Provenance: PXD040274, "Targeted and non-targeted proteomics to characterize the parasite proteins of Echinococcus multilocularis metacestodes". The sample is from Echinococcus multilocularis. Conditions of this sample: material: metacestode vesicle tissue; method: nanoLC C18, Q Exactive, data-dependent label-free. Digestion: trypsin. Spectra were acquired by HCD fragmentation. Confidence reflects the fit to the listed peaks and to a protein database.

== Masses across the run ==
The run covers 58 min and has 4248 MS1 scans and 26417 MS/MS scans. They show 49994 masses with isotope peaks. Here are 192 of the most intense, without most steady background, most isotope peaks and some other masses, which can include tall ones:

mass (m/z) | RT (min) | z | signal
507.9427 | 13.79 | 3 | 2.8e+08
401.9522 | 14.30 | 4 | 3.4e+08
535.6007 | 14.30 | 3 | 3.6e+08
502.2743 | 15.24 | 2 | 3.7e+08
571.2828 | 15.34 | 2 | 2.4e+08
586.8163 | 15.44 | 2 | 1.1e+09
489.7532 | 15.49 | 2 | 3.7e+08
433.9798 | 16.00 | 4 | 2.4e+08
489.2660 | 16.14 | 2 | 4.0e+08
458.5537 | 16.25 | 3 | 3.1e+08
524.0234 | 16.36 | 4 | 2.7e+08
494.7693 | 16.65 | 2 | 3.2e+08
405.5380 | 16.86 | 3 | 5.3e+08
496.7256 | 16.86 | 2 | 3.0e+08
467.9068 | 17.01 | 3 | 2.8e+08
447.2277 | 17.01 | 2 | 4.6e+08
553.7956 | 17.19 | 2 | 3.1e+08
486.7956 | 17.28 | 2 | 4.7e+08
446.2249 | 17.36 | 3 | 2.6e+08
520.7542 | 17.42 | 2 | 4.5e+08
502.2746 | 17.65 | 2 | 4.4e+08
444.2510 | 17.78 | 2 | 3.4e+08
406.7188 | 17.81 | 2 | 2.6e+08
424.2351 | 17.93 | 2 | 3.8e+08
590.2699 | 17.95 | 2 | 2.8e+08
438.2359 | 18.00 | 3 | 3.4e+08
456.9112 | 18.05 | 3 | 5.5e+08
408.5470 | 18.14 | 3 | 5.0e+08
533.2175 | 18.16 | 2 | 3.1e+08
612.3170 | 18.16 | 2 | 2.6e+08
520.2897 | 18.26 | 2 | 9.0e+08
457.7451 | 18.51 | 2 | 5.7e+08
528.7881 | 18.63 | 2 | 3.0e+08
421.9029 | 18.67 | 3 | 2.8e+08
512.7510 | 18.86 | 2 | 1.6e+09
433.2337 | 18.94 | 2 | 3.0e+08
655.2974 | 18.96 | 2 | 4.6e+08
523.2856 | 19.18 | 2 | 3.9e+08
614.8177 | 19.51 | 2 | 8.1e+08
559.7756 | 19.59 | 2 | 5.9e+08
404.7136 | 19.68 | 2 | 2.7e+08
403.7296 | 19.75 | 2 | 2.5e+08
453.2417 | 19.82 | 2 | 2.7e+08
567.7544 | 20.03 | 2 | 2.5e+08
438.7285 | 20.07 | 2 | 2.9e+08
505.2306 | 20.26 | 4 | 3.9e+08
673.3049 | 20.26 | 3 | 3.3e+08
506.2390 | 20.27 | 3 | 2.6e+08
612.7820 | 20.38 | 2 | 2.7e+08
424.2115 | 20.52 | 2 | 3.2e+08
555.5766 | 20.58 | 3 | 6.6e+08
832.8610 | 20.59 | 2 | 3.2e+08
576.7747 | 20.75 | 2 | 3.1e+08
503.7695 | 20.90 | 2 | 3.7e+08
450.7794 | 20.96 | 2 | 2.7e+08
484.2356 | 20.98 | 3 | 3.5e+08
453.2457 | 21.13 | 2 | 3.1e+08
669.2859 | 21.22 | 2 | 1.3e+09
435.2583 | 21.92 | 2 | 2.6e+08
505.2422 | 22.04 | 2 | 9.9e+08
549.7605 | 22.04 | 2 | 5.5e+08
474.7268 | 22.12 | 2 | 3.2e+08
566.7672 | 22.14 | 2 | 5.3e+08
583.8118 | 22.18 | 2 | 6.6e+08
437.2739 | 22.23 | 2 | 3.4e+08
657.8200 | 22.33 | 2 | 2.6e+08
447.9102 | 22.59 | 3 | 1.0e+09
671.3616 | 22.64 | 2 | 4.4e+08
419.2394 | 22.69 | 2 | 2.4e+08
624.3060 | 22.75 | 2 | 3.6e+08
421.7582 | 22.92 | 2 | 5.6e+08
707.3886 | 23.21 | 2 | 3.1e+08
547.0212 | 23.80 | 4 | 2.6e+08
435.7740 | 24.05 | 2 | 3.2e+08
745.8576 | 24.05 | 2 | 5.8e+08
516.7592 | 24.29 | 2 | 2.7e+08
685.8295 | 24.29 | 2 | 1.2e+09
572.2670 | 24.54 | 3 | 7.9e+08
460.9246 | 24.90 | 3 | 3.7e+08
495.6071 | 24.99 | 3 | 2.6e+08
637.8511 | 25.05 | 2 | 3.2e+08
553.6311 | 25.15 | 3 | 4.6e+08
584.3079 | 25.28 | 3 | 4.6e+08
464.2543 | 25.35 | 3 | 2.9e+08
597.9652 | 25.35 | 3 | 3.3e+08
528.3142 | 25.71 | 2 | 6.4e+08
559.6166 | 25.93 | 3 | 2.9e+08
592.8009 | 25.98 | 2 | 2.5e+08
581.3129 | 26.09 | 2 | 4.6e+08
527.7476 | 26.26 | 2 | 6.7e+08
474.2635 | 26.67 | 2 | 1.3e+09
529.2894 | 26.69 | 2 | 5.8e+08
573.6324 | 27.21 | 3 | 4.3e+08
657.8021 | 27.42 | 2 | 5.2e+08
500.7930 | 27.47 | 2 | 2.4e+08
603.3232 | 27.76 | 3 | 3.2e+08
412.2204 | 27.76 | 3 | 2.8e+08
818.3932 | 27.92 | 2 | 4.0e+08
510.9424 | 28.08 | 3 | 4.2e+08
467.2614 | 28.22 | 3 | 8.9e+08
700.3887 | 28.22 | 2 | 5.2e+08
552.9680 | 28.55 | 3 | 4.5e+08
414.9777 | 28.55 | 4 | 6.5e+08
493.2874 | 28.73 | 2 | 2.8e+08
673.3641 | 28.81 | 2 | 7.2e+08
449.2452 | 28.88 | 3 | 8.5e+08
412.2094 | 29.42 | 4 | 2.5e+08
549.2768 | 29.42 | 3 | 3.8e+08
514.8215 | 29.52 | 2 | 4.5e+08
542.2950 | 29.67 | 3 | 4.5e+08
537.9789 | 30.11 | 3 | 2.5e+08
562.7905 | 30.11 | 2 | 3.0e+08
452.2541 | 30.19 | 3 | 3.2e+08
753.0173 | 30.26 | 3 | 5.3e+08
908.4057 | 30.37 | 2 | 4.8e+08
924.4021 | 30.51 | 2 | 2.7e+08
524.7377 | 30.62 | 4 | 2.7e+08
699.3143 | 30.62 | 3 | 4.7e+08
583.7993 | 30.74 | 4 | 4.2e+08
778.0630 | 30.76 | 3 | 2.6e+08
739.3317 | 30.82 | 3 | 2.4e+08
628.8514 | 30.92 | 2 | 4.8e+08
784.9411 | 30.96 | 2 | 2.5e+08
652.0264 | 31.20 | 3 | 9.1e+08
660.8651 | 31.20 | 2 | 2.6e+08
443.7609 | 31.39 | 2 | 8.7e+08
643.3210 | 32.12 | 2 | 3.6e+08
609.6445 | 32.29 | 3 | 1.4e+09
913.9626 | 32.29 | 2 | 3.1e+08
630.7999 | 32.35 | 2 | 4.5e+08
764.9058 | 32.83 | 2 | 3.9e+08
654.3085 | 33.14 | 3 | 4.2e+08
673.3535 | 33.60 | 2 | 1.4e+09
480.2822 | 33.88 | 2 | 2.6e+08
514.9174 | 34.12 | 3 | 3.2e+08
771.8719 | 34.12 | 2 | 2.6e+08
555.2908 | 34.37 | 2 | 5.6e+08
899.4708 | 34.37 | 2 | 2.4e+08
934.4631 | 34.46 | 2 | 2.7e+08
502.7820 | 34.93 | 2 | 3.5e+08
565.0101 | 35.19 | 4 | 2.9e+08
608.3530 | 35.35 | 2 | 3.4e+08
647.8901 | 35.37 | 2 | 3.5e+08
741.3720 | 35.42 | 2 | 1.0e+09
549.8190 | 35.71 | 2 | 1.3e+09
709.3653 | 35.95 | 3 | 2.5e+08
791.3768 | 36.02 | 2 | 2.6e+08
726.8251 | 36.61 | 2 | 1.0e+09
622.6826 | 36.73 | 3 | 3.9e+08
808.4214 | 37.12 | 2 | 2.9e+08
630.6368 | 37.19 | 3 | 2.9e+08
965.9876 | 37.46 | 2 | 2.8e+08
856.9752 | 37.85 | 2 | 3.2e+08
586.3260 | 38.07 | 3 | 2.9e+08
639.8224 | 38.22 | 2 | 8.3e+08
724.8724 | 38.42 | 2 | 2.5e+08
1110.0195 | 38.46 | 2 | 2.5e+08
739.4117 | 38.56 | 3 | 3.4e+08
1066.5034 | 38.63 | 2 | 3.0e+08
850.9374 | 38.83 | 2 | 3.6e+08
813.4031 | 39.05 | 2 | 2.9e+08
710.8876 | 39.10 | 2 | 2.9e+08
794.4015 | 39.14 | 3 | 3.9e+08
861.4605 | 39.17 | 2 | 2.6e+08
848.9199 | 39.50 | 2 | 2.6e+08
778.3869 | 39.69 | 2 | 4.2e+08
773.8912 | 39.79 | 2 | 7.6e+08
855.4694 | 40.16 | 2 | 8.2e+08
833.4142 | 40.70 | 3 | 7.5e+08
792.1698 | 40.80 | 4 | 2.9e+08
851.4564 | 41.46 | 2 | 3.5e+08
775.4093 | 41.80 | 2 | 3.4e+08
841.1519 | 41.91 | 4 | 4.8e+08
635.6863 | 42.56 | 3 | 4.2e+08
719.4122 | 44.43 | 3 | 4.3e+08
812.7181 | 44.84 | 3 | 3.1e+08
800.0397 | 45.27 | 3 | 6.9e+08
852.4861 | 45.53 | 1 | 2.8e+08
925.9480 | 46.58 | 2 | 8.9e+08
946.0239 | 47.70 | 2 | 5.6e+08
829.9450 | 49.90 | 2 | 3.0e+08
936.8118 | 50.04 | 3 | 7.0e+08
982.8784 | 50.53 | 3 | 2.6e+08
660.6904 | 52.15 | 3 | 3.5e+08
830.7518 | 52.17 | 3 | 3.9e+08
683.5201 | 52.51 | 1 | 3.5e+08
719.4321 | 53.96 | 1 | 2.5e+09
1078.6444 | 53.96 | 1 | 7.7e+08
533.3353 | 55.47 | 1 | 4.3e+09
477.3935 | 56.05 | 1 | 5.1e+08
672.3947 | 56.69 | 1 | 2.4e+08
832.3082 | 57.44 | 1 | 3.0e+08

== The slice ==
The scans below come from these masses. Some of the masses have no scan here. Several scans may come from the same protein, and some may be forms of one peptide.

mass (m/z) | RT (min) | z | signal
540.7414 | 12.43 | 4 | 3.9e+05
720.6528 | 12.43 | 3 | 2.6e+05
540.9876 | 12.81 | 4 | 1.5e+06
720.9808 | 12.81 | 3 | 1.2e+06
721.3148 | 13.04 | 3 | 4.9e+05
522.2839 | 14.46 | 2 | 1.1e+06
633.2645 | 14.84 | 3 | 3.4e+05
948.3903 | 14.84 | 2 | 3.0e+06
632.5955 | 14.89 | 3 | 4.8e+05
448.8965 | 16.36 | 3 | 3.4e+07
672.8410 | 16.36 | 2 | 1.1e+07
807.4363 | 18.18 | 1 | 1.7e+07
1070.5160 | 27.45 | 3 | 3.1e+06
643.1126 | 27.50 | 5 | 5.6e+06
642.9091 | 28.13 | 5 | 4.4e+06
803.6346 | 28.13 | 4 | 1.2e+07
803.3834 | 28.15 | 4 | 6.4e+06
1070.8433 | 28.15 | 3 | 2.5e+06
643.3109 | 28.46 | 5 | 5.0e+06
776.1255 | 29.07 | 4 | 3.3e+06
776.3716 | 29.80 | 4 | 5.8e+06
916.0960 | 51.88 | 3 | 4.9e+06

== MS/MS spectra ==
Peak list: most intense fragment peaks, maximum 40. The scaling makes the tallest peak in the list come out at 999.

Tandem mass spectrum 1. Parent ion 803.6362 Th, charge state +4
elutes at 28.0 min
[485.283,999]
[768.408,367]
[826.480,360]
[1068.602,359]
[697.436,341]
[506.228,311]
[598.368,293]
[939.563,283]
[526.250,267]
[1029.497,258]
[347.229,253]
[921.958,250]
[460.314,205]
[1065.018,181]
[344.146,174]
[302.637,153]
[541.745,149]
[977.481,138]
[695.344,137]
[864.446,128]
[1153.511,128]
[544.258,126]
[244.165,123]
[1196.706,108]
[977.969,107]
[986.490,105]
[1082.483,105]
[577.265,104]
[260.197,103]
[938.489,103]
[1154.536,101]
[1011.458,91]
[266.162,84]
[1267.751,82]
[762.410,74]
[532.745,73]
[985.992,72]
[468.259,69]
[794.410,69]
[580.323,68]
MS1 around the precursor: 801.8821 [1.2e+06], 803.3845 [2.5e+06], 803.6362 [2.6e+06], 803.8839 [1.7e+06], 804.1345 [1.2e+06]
Labelled peaks: [(485.283, "y4"), (598.368, "y5"), (697.436, "y6"), (826.480, "y7"), (939.563, "y8"), (1068.602, "y9"), (1196.706, "y10"), (1267.751, "y11"), (864.446, "y15^2+"), (921.958, "y16^2+"), (985.992, "y17^2+"), (1029.497, "y18^2+"), (1065.018, "y19^2+"), (266.162, "b2"), (580.323, "b5"), (695.344, "b6"), (1011.458, "b10"), (506.228, "b10^2+"), (1082.483, "b11"), (541.745, "b11^2+"), (1153.511, "b12"), (577.265, "b12^2+"), (468.259, "y4-NH3"), (977.481, "y17-NH3^2+"), (532.745, "b11-H2O^2+"), (986.490, "y17^2+ 13C")]
Best hit: HKSQVN[Deamidated]GSGDAASQDDESEAKELEVIPNVR selected as M+1
Assignment confidence: probable
Protein: Antigen II/3 (elp, Q05768)

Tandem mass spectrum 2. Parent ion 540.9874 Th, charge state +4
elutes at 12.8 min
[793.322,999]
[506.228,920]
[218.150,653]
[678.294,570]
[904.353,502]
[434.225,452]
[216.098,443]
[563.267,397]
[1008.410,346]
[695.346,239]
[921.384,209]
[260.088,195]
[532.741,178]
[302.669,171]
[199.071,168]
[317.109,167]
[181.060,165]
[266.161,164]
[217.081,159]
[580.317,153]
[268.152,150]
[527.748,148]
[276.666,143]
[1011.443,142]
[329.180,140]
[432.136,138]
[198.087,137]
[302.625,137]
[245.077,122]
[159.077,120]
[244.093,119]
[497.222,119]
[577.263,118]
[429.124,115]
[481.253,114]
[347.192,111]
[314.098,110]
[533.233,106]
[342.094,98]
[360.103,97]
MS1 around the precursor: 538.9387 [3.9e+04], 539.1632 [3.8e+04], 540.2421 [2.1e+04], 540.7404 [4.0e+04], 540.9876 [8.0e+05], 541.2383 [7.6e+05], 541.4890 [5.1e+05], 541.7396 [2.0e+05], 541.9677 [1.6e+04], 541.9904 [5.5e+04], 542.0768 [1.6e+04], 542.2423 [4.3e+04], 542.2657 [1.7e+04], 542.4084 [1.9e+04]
Labelled peaks: [(218.150, "y2"), (347.192, "y3"), (434.225, "y4"), (563.267, "y5"), (678.294, "y6"), (793.322, "y7"), (921.384, "y8"), (1008.410, "y9"), (266.161, "b2"), (481.253, "b4"), (580.317, "b5"), (695.346, "b6"), (1011.443, "b10"), (506.228, "b10^2+"), (577.263, "b12^2+"), (329.180, "y3-H2O"), (904.353, "y8-NH3"), (497.222, "b10-H2O^2+"), (532.741, "b11-H2O^2+"), (533.233, "b11-NH3^2+"), (159.077, "int AS"), (198.087, "int SQ-H2O"), (199.071, "int ES-H2O"), (216.098, "int SQ"), (217.081, "int ES"), (244.093, "int QD"), (245.077, "int DE"), (260.088, "int N[Deamidated]GS"), (317.109, "int N[Deamidated]GSG"), (342.094, "int DDE-H2O"), (360.103, "int DDE")]
Best hit: HKSQVN[Deamidated]GSGDAASQDDESEAK
Assignment confidence: confident
Protein: Antigen II/3 (elp, Q05768)

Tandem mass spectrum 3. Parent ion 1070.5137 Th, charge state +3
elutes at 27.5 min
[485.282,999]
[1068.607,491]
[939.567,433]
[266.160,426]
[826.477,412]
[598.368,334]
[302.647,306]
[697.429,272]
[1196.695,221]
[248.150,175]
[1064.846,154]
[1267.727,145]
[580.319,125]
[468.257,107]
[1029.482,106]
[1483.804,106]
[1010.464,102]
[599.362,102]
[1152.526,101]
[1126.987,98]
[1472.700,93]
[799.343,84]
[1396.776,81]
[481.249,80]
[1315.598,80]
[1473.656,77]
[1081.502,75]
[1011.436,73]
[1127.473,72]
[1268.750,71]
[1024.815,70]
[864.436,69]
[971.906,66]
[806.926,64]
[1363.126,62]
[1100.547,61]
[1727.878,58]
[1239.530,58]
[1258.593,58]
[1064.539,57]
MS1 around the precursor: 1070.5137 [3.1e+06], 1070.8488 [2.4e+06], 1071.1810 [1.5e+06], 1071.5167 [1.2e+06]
Compared with scan 2, the neutral mass is about 1048.60 Da heavier. The peaks in common include that scan's b2, b4 and b5.
Labelled peaks: [(485.282, "y4"), (598.368, "y5"), (697.429, "y6"), (826.477, "y7"), (939.567, "y8"), (1068.607, "y9"), (1196.695, "y10"), (1267.727, "y11"), (1396.776, "y12"), (1483.804, "y13"), (806.926, "y14^2+"), (1727.878, "y15"), (864.436, "y15^2+"), (1100.547, "y20^2+"), (1258.593, "y24^2+"), (1315.598, "y25^2+"), (1472.700, "y28^2+"), (266.160, "b2"), (481.249, "b4"), (580.319, "b5"), (1010.464, "b10"), (1081.502, "b11"), (1152.526, "b12"), (799.343, "b16^2+"), (971.906, "b19^2+"), (1363.126, "b26^2+"), (468.257, "y4-NH3"), (248.150, "b2-H2O"), (1126.987, "b22-H2O^2+"), (1127.473, "b22-NH3^2+"), (1064.846, "precursor-NH3^3+")]
Best hit: HKSQVNGSGDAASQDDESEAKELEVIPNVR
Assignment confidence: confident
Protein: Antigen II/3 (elp, Q05768)

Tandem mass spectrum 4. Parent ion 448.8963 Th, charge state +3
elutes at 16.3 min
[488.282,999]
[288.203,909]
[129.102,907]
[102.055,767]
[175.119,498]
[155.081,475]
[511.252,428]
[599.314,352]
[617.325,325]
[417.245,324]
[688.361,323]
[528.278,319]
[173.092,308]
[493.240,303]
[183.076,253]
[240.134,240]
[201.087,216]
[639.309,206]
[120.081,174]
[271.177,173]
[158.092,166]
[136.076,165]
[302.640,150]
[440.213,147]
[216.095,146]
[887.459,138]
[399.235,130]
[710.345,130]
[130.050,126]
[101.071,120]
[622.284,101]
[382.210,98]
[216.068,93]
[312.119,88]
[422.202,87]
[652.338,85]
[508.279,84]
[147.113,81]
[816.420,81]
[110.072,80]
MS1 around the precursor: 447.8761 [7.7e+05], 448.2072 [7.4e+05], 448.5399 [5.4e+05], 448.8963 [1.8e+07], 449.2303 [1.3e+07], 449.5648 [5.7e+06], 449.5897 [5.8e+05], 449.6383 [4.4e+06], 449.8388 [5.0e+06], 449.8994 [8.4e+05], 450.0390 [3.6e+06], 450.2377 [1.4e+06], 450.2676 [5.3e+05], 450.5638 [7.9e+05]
Labelled peaks: [(175.119, "y1"), (288.203, "y2"), (417.245, "y3"), (488.282, "y4"), (617.325, "y5"), (688.361, "y6"), (816.420, "y7"), (887.459, "y8"), (508.279, "y9^2+"), (201.087, "b2"), (158.092, "y1-NH3"), (271.177, "y2-NH3"), (399.235, "y3-H2O"), (599.314, "y5-H2O"), (183.076, "b2-H2O"), (312.119, "b3-H2O"), (440.213, "b4-H2O"), (511.252, "b5-H2O"), (639.309, "b6-H2O"), (710.345, "b7-H2O"), (102.055, "a1"), (173.092, "a2"), (101.071, "Q immonium")]
Best hit: EAEKAQAEAELR
Assignment confidence: confident
Protein: Antigen II/3 (elp, Q05768)

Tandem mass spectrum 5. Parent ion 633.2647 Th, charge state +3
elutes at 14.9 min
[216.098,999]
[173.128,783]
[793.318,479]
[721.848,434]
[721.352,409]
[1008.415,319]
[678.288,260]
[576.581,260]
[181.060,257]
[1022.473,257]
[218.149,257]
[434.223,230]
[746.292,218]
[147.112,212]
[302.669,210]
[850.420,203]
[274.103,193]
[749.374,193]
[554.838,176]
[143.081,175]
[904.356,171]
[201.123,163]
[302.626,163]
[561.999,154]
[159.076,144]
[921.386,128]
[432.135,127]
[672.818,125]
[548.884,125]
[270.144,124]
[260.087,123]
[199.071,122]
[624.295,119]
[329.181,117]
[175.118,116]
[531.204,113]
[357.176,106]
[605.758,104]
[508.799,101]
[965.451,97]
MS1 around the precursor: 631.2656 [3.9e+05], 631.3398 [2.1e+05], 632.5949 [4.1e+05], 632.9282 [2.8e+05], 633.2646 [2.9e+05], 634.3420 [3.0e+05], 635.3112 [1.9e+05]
Labelled peaks: [(147.112, "y1"), (218.149, "y2"), (434.223, "y4"), (678.288, "y6"), (793.318, "y7"), (921.386, "y8"), (1008.415, "y9"), (216.098, "b2"), (746.292, "b8"), (201.123, "y2-NH3"), (329.181, "y3-H2O"), (904.356, "y8-NH3"), (199.071, "b2-NH3"), (143.081, "int AA"), (159.076, "int AS"), (260.087, "int N[Deamidated]GS")]
Best hit: SQVN[Deamidated]GSGDAASQDDESEAK selected as M+2
Assignment confidence: probable
Protein: Antigen II/3 (elp, Q05768)

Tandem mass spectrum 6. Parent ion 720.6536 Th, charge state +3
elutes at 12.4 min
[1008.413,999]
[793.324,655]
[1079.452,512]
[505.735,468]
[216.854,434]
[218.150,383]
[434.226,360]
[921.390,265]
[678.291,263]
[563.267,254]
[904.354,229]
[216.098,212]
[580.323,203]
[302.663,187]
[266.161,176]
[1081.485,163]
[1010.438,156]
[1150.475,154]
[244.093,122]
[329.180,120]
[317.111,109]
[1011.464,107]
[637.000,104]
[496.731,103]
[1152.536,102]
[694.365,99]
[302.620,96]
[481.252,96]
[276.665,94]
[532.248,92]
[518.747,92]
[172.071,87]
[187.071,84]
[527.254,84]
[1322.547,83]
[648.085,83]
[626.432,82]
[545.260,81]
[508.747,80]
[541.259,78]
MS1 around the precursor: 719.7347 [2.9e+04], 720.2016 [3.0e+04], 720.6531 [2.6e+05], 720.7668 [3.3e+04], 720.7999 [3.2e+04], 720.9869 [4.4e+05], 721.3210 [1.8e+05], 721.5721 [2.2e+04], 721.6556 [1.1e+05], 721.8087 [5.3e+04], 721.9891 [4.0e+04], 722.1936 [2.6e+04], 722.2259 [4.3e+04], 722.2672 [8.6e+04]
Against scan 2, this peptide measures about 0.98 Da lighter. The peaks in common include scan 2's b5, y2, y4, y5, y6, y7, y8 and y9. Shifted by that mass, divided by the ion's charge: scan 2's b6 to 694.365, b10^2+ to 505.735.
Labelled peaks: [(218.150, "y2"), (434.226, "y4"), (563.267, "y5"), (678.291, "y6"), (793.324, "y7"), (921.390, "y8"), (1008.413, "y9"), (1079.452, "y10"), (1150.475, "y11"), (1322.547, "y13"), (266.161, "b2"), (481.252, "b4"), (580.323, "b5"), (694.365, "b6"), (505.735, "b10^2+"), (1081.485, "b11"), (541.259, "b11^2+"), (1152.536, "b12"), (329.180, "y3-H2O"), (545.260, "y5-H2O"), (904.354, "y8-NH3"), (496.731, "b10-H2O^2+"), (532.248, "b11-H2O^2+"), (172.071, "int NG"), (187.071, "int DA"), (216.098, "int SQ"), (244.093, "int QD"), (317.111, "int GSGD")]
Best hit: HKSQVNGSGDAASQDDESEAK
Assignment confidence: confident
Protein: Antigen II/3 (elp, Q05768)

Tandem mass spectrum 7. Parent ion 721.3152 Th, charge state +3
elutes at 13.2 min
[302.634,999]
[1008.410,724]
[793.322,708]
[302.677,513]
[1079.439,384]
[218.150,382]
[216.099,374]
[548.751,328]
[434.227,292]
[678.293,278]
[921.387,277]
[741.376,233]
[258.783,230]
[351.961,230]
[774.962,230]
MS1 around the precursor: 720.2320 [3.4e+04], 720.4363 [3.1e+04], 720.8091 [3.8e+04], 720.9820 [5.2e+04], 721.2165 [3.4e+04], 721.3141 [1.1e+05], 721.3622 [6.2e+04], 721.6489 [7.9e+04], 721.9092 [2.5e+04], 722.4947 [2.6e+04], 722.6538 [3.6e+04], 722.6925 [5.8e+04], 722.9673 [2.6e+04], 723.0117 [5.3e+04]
Labelled peaks: [(218.150, "y2"), (434.227, "y4"), (678.293, "y6"), (793.322, "y7"), (921.387, "y8"), (1008.410, "y9"), (1079.439, "y10"), (216.099, "int SQ")]
Best hit: HKSQVN[Deamidated]GSGDAASQDDESEAK selected as M+1
Assignment confidence: probable
Protein: Antigen II/3 (elp, Q05768)

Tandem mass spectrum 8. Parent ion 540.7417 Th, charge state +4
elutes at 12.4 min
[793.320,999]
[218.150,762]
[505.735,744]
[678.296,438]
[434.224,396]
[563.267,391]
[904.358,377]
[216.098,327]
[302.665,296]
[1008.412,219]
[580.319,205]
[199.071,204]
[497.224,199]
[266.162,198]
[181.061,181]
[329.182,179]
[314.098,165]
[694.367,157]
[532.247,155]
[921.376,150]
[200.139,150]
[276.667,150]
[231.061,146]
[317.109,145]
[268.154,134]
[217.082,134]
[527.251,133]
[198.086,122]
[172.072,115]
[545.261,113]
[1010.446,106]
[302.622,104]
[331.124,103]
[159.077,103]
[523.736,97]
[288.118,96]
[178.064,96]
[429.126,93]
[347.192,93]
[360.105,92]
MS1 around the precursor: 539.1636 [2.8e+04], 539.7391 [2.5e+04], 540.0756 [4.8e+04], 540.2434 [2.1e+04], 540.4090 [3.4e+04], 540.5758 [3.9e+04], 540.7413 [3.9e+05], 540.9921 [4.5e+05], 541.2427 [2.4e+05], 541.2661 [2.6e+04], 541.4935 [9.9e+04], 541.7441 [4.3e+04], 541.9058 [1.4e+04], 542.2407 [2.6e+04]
Same neutral mass as scan 6, at another charge and at about the same time. Shared peaks include scan 6's b10^2+, y2, y4, y5, y6, y7, y8 and y9.
Labelled peaks: [(218.150, "y2"), (347.192, "y3"), (434.224, "y4"), (563.267, "y5"), (678.296, "y6"), (793.320, "y7"), (921.376, "y8"), (1008.412, "y9"), (266.162, "b2"), (580.319, "b5"), (694.367, "b6"), (505.735, "b10^2+"), (200.139, "y2-H2O"), (329.182, "y3-H2O"), (545.261, "y5-H2O"), (904.358, "y8-NH3"), (497.224, "b10-NH3^2+"), (532.247, "b11-H2O^2+"), (159.077, "int AS"), (172.072, "int NG"), (198.086, "int SQ-H2O"), (199.071, "int ES-H2O"), (216.098, "int SQ"), (217.082, "int ES"), (231.061, "int DD"), (288.118, "int SEA"), (317.109, "int GSGD"), (331.124, "int SQD"), (360.105, "int DDE")]
Best hit: HKSQVNGSGDAASQDDESEAK
Assignment confidence: confident
Protein: Antigen II/3 (elp, Q05768)

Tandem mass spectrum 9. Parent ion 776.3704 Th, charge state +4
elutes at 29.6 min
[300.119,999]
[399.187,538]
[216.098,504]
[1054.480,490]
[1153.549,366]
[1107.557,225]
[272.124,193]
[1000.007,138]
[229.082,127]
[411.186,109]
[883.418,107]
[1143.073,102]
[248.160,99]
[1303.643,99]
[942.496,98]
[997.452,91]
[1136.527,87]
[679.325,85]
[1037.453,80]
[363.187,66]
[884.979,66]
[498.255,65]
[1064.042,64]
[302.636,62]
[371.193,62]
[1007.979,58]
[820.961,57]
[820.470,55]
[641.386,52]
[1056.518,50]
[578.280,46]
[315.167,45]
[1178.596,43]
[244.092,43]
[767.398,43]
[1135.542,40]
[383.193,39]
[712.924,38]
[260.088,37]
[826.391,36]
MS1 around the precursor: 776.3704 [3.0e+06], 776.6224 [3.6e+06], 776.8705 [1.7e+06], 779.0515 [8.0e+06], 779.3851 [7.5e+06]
Labelled peaks: [(641.386, "y5"), (820.470, "y14^2+"), (884.979, "y15^2+"), (942.496, "y16^2+"), (1000.007, "y17^2+"), (1064.042, "y18^2+"), (1107.557, "y19^2+"), (1143.073, "y20^2+"), (1178.596, "y21^2+"), (216.098, "b2"), (315.167, "b3"), (244.092, "int GDA"), (260.088, "int N[Deamidated]GS"), (272.124, "int VN[Deamidated]G")]
Best hit: SQVN[Deamidated]GSGDAASQDDESEAKELEVIPNVRR selected as M+1
Assignment confidence: probable
Protein: Antigen II/3 (elp, Q05768)

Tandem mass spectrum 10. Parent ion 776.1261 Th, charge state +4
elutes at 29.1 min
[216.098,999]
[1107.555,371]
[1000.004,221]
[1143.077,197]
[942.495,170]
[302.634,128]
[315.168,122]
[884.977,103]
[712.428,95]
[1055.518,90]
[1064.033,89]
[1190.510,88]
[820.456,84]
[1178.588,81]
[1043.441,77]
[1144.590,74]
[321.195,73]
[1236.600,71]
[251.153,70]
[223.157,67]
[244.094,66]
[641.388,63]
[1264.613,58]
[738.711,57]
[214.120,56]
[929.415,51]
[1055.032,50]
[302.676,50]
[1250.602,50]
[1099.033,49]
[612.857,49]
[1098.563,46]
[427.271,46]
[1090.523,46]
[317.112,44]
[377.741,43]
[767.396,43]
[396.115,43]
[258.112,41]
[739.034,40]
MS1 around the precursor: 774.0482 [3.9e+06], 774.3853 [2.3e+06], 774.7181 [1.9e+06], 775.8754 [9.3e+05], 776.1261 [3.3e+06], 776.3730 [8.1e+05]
Labelled peaks: [(641.388, "y5"), (321.195, "y5^2+"), (377.741, "y6^2+"), (427.271, "y7^2+"), (612.857, "y10^2+"), (712.428, "y12^2+"), (820.456, "y14^2+"), (884.977, "y15^2+"), (942.495, "y16^2+"), (1000.004, "y17^2+"), (1064.033, "y18^2+"), (1107.555, "y19^2+"), (738.711, "y19^3+"), (1143.077, "y20^2+"), (1178.588, "y21^2+"), (1264.613, "y23^2+"), (216.098, "b2"), (315.168, "b3"), (1055.032, "y18-H2O^2+"), (1055.518, "y18-NH3^2+"), (1098.563, "y19-H2O^2+"), (1099.033, "y19-NH3^2+"), (214.120, "int VN"), (244.094, "int QD")]
Best hit: SQVNGSGDAASQDDESEAKELEVIPNVRR selected as M+1
Assignment confidence: probable
Could also be: SQVN[Deamidated]GSGDAASQDDESEAKELEVIPNVRR (unlikely)
Protein: Antigen II/3 (elp, Q05768)

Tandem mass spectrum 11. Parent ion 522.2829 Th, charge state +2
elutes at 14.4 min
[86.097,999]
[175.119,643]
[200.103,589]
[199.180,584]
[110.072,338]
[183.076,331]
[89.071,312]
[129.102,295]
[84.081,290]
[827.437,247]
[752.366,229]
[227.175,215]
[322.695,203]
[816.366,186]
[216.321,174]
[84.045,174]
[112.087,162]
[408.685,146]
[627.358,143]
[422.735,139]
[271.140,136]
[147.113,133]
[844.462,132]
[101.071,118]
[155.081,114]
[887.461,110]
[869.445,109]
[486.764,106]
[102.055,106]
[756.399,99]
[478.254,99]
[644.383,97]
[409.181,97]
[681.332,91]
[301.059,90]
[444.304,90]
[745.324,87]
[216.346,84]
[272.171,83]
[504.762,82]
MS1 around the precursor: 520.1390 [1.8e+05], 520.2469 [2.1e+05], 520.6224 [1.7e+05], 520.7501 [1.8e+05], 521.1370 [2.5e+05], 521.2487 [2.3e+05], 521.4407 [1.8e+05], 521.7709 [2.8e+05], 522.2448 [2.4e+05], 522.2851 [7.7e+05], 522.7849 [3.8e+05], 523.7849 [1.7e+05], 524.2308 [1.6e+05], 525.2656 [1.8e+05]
Labelled peaks: [(175.119, "y1"), (444.304, "y3"), (644.383, "y5"), (322.695, "y5^2+"), (844.462, "y7"), (422.735, "y7^2+"), (486.764, "y8^2+"), (200.103, "b2"), (271.140, "b3"), (869.445, "b8"), (627.358, "y5-NH3"), (756.399, "y6-NH3"), (827.437, "y7-NH3"), (478.254, "y8-NH3^2+"), (183.076, "b2-NH3"), (84.045, "E-H2O immonium"), (86.097, "L/I immonium"), (101.071, "Q immonium"), (102.055, "E immonium"), (112.087, "R-NH3 immonium")]
Best hit: AQAEAELRR
Assignment confidence: confident
Protein: Antigen II/3 (elp, Q05768)

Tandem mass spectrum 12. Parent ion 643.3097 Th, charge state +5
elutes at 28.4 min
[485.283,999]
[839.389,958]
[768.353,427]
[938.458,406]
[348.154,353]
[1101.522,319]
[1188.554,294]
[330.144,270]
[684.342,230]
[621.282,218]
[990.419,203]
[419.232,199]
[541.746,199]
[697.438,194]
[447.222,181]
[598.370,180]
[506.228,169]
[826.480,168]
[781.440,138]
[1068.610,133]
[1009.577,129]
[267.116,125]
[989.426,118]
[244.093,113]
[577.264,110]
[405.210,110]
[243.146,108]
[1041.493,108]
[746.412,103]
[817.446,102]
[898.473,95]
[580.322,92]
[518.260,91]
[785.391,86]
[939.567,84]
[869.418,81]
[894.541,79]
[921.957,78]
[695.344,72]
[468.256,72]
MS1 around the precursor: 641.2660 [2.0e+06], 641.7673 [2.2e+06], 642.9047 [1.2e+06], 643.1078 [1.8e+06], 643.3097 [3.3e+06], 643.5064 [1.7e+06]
Labelled peaks: [(485.283, "y4"), (243.146, "y4^2+"), (598.370, "y5"), (697.438, "y6"), (826.480, "y7"), (939.567, "y8"), (1068.610, "y9"), (921.957, "y16^2+"), (580.322, "b5"), (695.344, "b6"), (839.389, "b8"), (506.228, "b10^2+"), (541.746, "b11^2+"), (577.264, "b12^2+"), (468.256, "y4-NH3"), (244.093, "int QD")]
Best hit: HKSQVN[Deamidated]GSGDAASQDDESEAKELEVIPNVR selected as M+2
Assignment confidence: probable
Protein: Antigen II/3 (elp, Q05768)

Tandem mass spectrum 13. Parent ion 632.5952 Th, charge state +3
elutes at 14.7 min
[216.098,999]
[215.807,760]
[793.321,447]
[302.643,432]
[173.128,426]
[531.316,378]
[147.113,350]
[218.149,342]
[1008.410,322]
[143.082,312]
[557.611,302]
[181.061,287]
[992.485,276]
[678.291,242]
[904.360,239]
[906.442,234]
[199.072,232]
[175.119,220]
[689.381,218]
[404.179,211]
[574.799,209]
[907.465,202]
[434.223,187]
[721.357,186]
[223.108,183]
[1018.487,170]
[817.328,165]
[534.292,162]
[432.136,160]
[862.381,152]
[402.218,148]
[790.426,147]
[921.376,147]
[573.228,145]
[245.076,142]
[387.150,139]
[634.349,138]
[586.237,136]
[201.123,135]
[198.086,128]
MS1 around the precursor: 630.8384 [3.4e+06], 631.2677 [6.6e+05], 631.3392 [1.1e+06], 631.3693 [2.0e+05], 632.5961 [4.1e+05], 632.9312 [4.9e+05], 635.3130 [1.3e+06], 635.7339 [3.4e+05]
Against scan 2, the neutral mass is about 265.16 Da lighter. Recurring here: scan 2's y2, y4, y6, y7, y8 and y9. Moved by the same mass: scan 2's b4 to 216.098 (b2 here).
Labelled peaks: [(147.113, "y1"), (218.149, "y2"), (434.223, "y4"), (678.291, "y6"), (793.321, "y7"), (921.376, "y8"), (1008.410, "y9"), (216.098, "b2"), (817.328, "b9"), (201.123, "y2-NH3"), (198.086, "b2-H2O"), (199.072, "b2-NH3")]
Best hit: SQVN[Deamidated]GSGDAASQDDESEAK
Assignment confidence: probable
Protein: Antigen II/3 (elp, Q05768)

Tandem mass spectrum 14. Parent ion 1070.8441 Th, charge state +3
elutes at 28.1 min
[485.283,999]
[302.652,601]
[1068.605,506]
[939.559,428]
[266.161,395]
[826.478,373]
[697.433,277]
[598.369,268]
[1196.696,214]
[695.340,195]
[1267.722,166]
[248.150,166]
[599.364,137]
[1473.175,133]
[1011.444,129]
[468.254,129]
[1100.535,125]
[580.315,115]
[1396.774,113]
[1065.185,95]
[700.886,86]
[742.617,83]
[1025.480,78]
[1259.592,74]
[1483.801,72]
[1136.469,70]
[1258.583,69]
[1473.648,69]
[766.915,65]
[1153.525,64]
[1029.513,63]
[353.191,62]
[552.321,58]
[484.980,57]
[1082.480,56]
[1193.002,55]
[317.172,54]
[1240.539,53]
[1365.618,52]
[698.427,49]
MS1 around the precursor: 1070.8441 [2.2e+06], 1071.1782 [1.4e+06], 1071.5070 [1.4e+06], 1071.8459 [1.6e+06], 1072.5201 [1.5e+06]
Against scan 3, this peptide measures about 0.99 Da heavier. Recurring here: scan 3's y8, y9, y10, y11, y12, y13, y20^2+ and y24^2+. Moved by the same mass, divided by the ion's charge: that scan's b10 to 1011.444, b11 to 1082.480, b12 to 1153.525, y28^2+ to 1473.175.
Labelled peaks: [(485.283, "y4"), (598.369, "y5"), (697.433, "y6"), (826.478, "y7"), (939.559, "y8"), (1068.605, "y9"), (1196.696, "y10"), (1267.722, "y11"), (1396.774, "y12"), (1483.801, "y13"), (1029.513, "y18^2+"), (1100.535, "y20^2+"), (1258.583, "y24^2+"), (1365.618, "y26^2+"), (1473.175, "y28^2+"), (266.161, "b2"), (353.191, "b3"), (580.315, "b5"), (695.340, "b6"), (1011.444, "b10"), (1082.480, "b11"), (1153.525, "b12"), (1240.539, "b13"), (1136.469, "b22^2+"), (1193.002, "b23^2+"), (468.254, "y4-NH3"), (248.150, "b2-H2O"), (552.321, "a5"), (1065.185, "precursor-NH3^3+")]
Best hit: HKSQVN[Deamidated]GSGDAASQDDESEAKELEVIPNVR
Assignment confidence: confident
Protein: Antigen II/3 (elp, Q05768)

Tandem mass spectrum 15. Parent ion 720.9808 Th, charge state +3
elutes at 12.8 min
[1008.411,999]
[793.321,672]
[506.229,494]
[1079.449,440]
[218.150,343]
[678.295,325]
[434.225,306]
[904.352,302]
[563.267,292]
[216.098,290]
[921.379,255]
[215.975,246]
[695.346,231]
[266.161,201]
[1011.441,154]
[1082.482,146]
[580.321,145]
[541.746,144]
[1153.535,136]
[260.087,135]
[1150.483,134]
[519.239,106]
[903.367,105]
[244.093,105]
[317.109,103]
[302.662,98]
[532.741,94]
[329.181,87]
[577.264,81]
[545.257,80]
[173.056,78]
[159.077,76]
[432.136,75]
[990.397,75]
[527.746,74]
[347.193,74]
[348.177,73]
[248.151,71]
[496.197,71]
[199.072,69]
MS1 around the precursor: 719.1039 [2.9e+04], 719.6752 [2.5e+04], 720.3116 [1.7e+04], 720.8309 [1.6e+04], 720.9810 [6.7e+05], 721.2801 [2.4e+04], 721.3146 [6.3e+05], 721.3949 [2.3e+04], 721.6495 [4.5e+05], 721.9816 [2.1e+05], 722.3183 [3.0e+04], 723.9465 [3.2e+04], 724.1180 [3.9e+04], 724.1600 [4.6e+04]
The same neutral mass as scan 2, in a different charge state and at about the same time. The peaks in common include that scan's y2, y3, y4, y5, y6, y7, y8 and y9.
Labelled peaks: [(218.150, "y2"), (347.193, "y3"), (434.225, "y4"), (563.267, "y5"), (678.295, "y6"), (793.321, "y7"), (921.379, "y8"), (1008.411, "y9"), (1079.449, "y10"), (1150.483, "y11"), (266.161, "b2"), (580.321, "b5"), (695.346, "b6"), (348.177, "b6^2+"), (1011.441, "b10"), (506.229, "b10^2+"), (1082.482, "b11"), (541.746, "b11^2+"), (577.264, "b12^2+"), (329.181, "y3-H2O"), (545.257, "y5-H2O"), (903.367, "y8-H2O"), (904.352, "y8-NH3"), (990.397, "y9-H2O"), (496.197, "y9-NH3^2+"), (248.151, "b2-H2O"), (532.741, "b11-H2O^2+"), (159.077, "int AS"), (173.056, "int N[Deamidated]G"), (216.098, "int SQ"), (244.093, "int QD"), (260.087, "int N[Deamidated]GS"), (317.109, "int N[Deamidated]GSG")]
Best hit: HKSQVN[Deamidated]GSGDAASQDDESEAK
Assignment confidence: confident
Protein: Antigen II/3 (elp, Q05768)

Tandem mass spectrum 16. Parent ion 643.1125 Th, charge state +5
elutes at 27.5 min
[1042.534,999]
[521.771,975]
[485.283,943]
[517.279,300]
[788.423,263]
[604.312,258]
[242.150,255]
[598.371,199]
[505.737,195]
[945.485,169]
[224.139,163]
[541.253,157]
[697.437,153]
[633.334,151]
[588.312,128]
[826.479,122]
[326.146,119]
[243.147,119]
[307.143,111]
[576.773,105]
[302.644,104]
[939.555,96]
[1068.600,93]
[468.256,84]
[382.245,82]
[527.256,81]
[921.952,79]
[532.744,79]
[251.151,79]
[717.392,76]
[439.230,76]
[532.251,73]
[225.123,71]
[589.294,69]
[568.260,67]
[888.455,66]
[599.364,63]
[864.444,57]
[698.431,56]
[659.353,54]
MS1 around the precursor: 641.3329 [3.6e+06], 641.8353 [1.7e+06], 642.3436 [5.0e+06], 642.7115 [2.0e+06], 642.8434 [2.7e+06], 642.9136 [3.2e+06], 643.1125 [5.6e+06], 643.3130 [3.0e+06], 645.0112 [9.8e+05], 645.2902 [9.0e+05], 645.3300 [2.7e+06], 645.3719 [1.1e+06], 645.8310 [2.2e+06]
Labelled peaks: [(485.283, "y4"), (243.147, "y4^2+"), (598.371, "y5"), (697.437, "y6"), (826.479, "y7"), (939.555, "y8"), (1068.600, "y9"), (864.444, "y15^2+"), (921.952, "y16^2+"), (505.737, "b10^2+"), (541.253, "b11^2+"), (576.773, "b12^2+"), (468.256, "y4-NH3"), (532.251, "b11-H2O^2+"), (532.744, "b11-NH3^2+"), (568.260, "b12-NH3^2+")]
Best hit: HKSQVNGSGDAASQDDESEAKELEVIPNVR selected as M+2
Assignment confidence: probable
Protein: Antigen II/3 (elp, Q05768)

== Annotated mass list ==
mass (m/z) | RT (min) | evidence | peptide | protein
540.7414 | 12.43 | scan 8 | HKSQVNGSGDAASQDDESEAK | elp
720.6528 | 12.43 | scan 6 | HKSQVNGSGDAASQDDESEAK | elp
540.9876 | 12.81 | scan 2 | HKSQVN[Deamidated]GSGDAASQDDESEAK | elp
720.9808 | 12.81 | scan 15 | HKSQVN[Deamidated]GSGDAASQDDESEAK | elp
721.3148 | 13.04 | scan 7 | HKSQVN[Deamidated]GSGDAASQDDESEAK selected as M+1 | elp
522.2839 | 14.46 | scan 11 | AQAEAELRR | elp
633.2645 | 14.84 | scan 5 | SQVN[Deamidated]GSGDAASQDDESEAK selected as M+2 | elp
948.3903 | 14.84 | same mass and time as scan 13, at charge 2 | SQVN[Deamidated]GSGDAASQDDESEAK | elp
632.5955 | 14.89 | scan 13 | SQVN[Deamidated]GSGDAASQDDESEAK | elp
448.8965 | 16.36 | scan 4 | EAEKAQAEAELR | elp
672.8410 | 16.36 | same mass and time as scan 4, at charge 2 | EAEKAQAEAELR | elp
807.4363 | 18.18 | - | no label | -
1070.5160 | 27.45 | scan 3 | HKSQVNGSGDAASQDDESEAKELEVIPNVR | elp
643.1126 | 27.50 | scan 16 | HKSQVNGSGDAASQDDESEAKELEVIPNVR selected as M+2 | elp
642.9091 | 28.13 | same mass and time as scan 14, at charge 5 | HKSQVN[Deamidated]GSGDAASQDDESEAKELEVIPNVR | elp
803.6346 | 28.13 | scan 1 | HKSQVN[Deamidated]GSGDAASQDDESEAKELEVIPNVR selected as M+1 | elp
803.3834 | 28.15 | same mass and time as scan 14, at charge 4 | HKSQVN[Deamidated]GSGDAASQDDESEAKELEVIPNVR | elp
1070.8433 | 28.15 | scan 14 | HKSQVN[Deamidated]GSGDAASQDDESEAKELEVIPNVR | elp
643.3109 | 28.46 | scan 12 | HKSQVN[Deamidated]GSGDAASQDDESEAKELEVIPNVR selected as M+2 | elp
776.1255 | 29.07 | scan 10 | SQVNGSGDAASQDDESEAKELEVIPNVRR selected as M+1 | elp
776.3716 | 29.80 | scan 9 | SQVN[Deamidated]GSGDAASQDDESEAKELEVIPNVRR selected as M+1 | elp
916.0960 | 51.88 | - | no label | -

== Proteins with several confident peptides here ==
- Scans 1, 2, 3, 4, 5, 6, 7, 8, 9, 10, 11, 12, 13, 14, 15 and 16: 6 peptides of Antigen II/3 (elp, Q05768). These scans cover residues 434-446 and 455-485 of its 559 residues.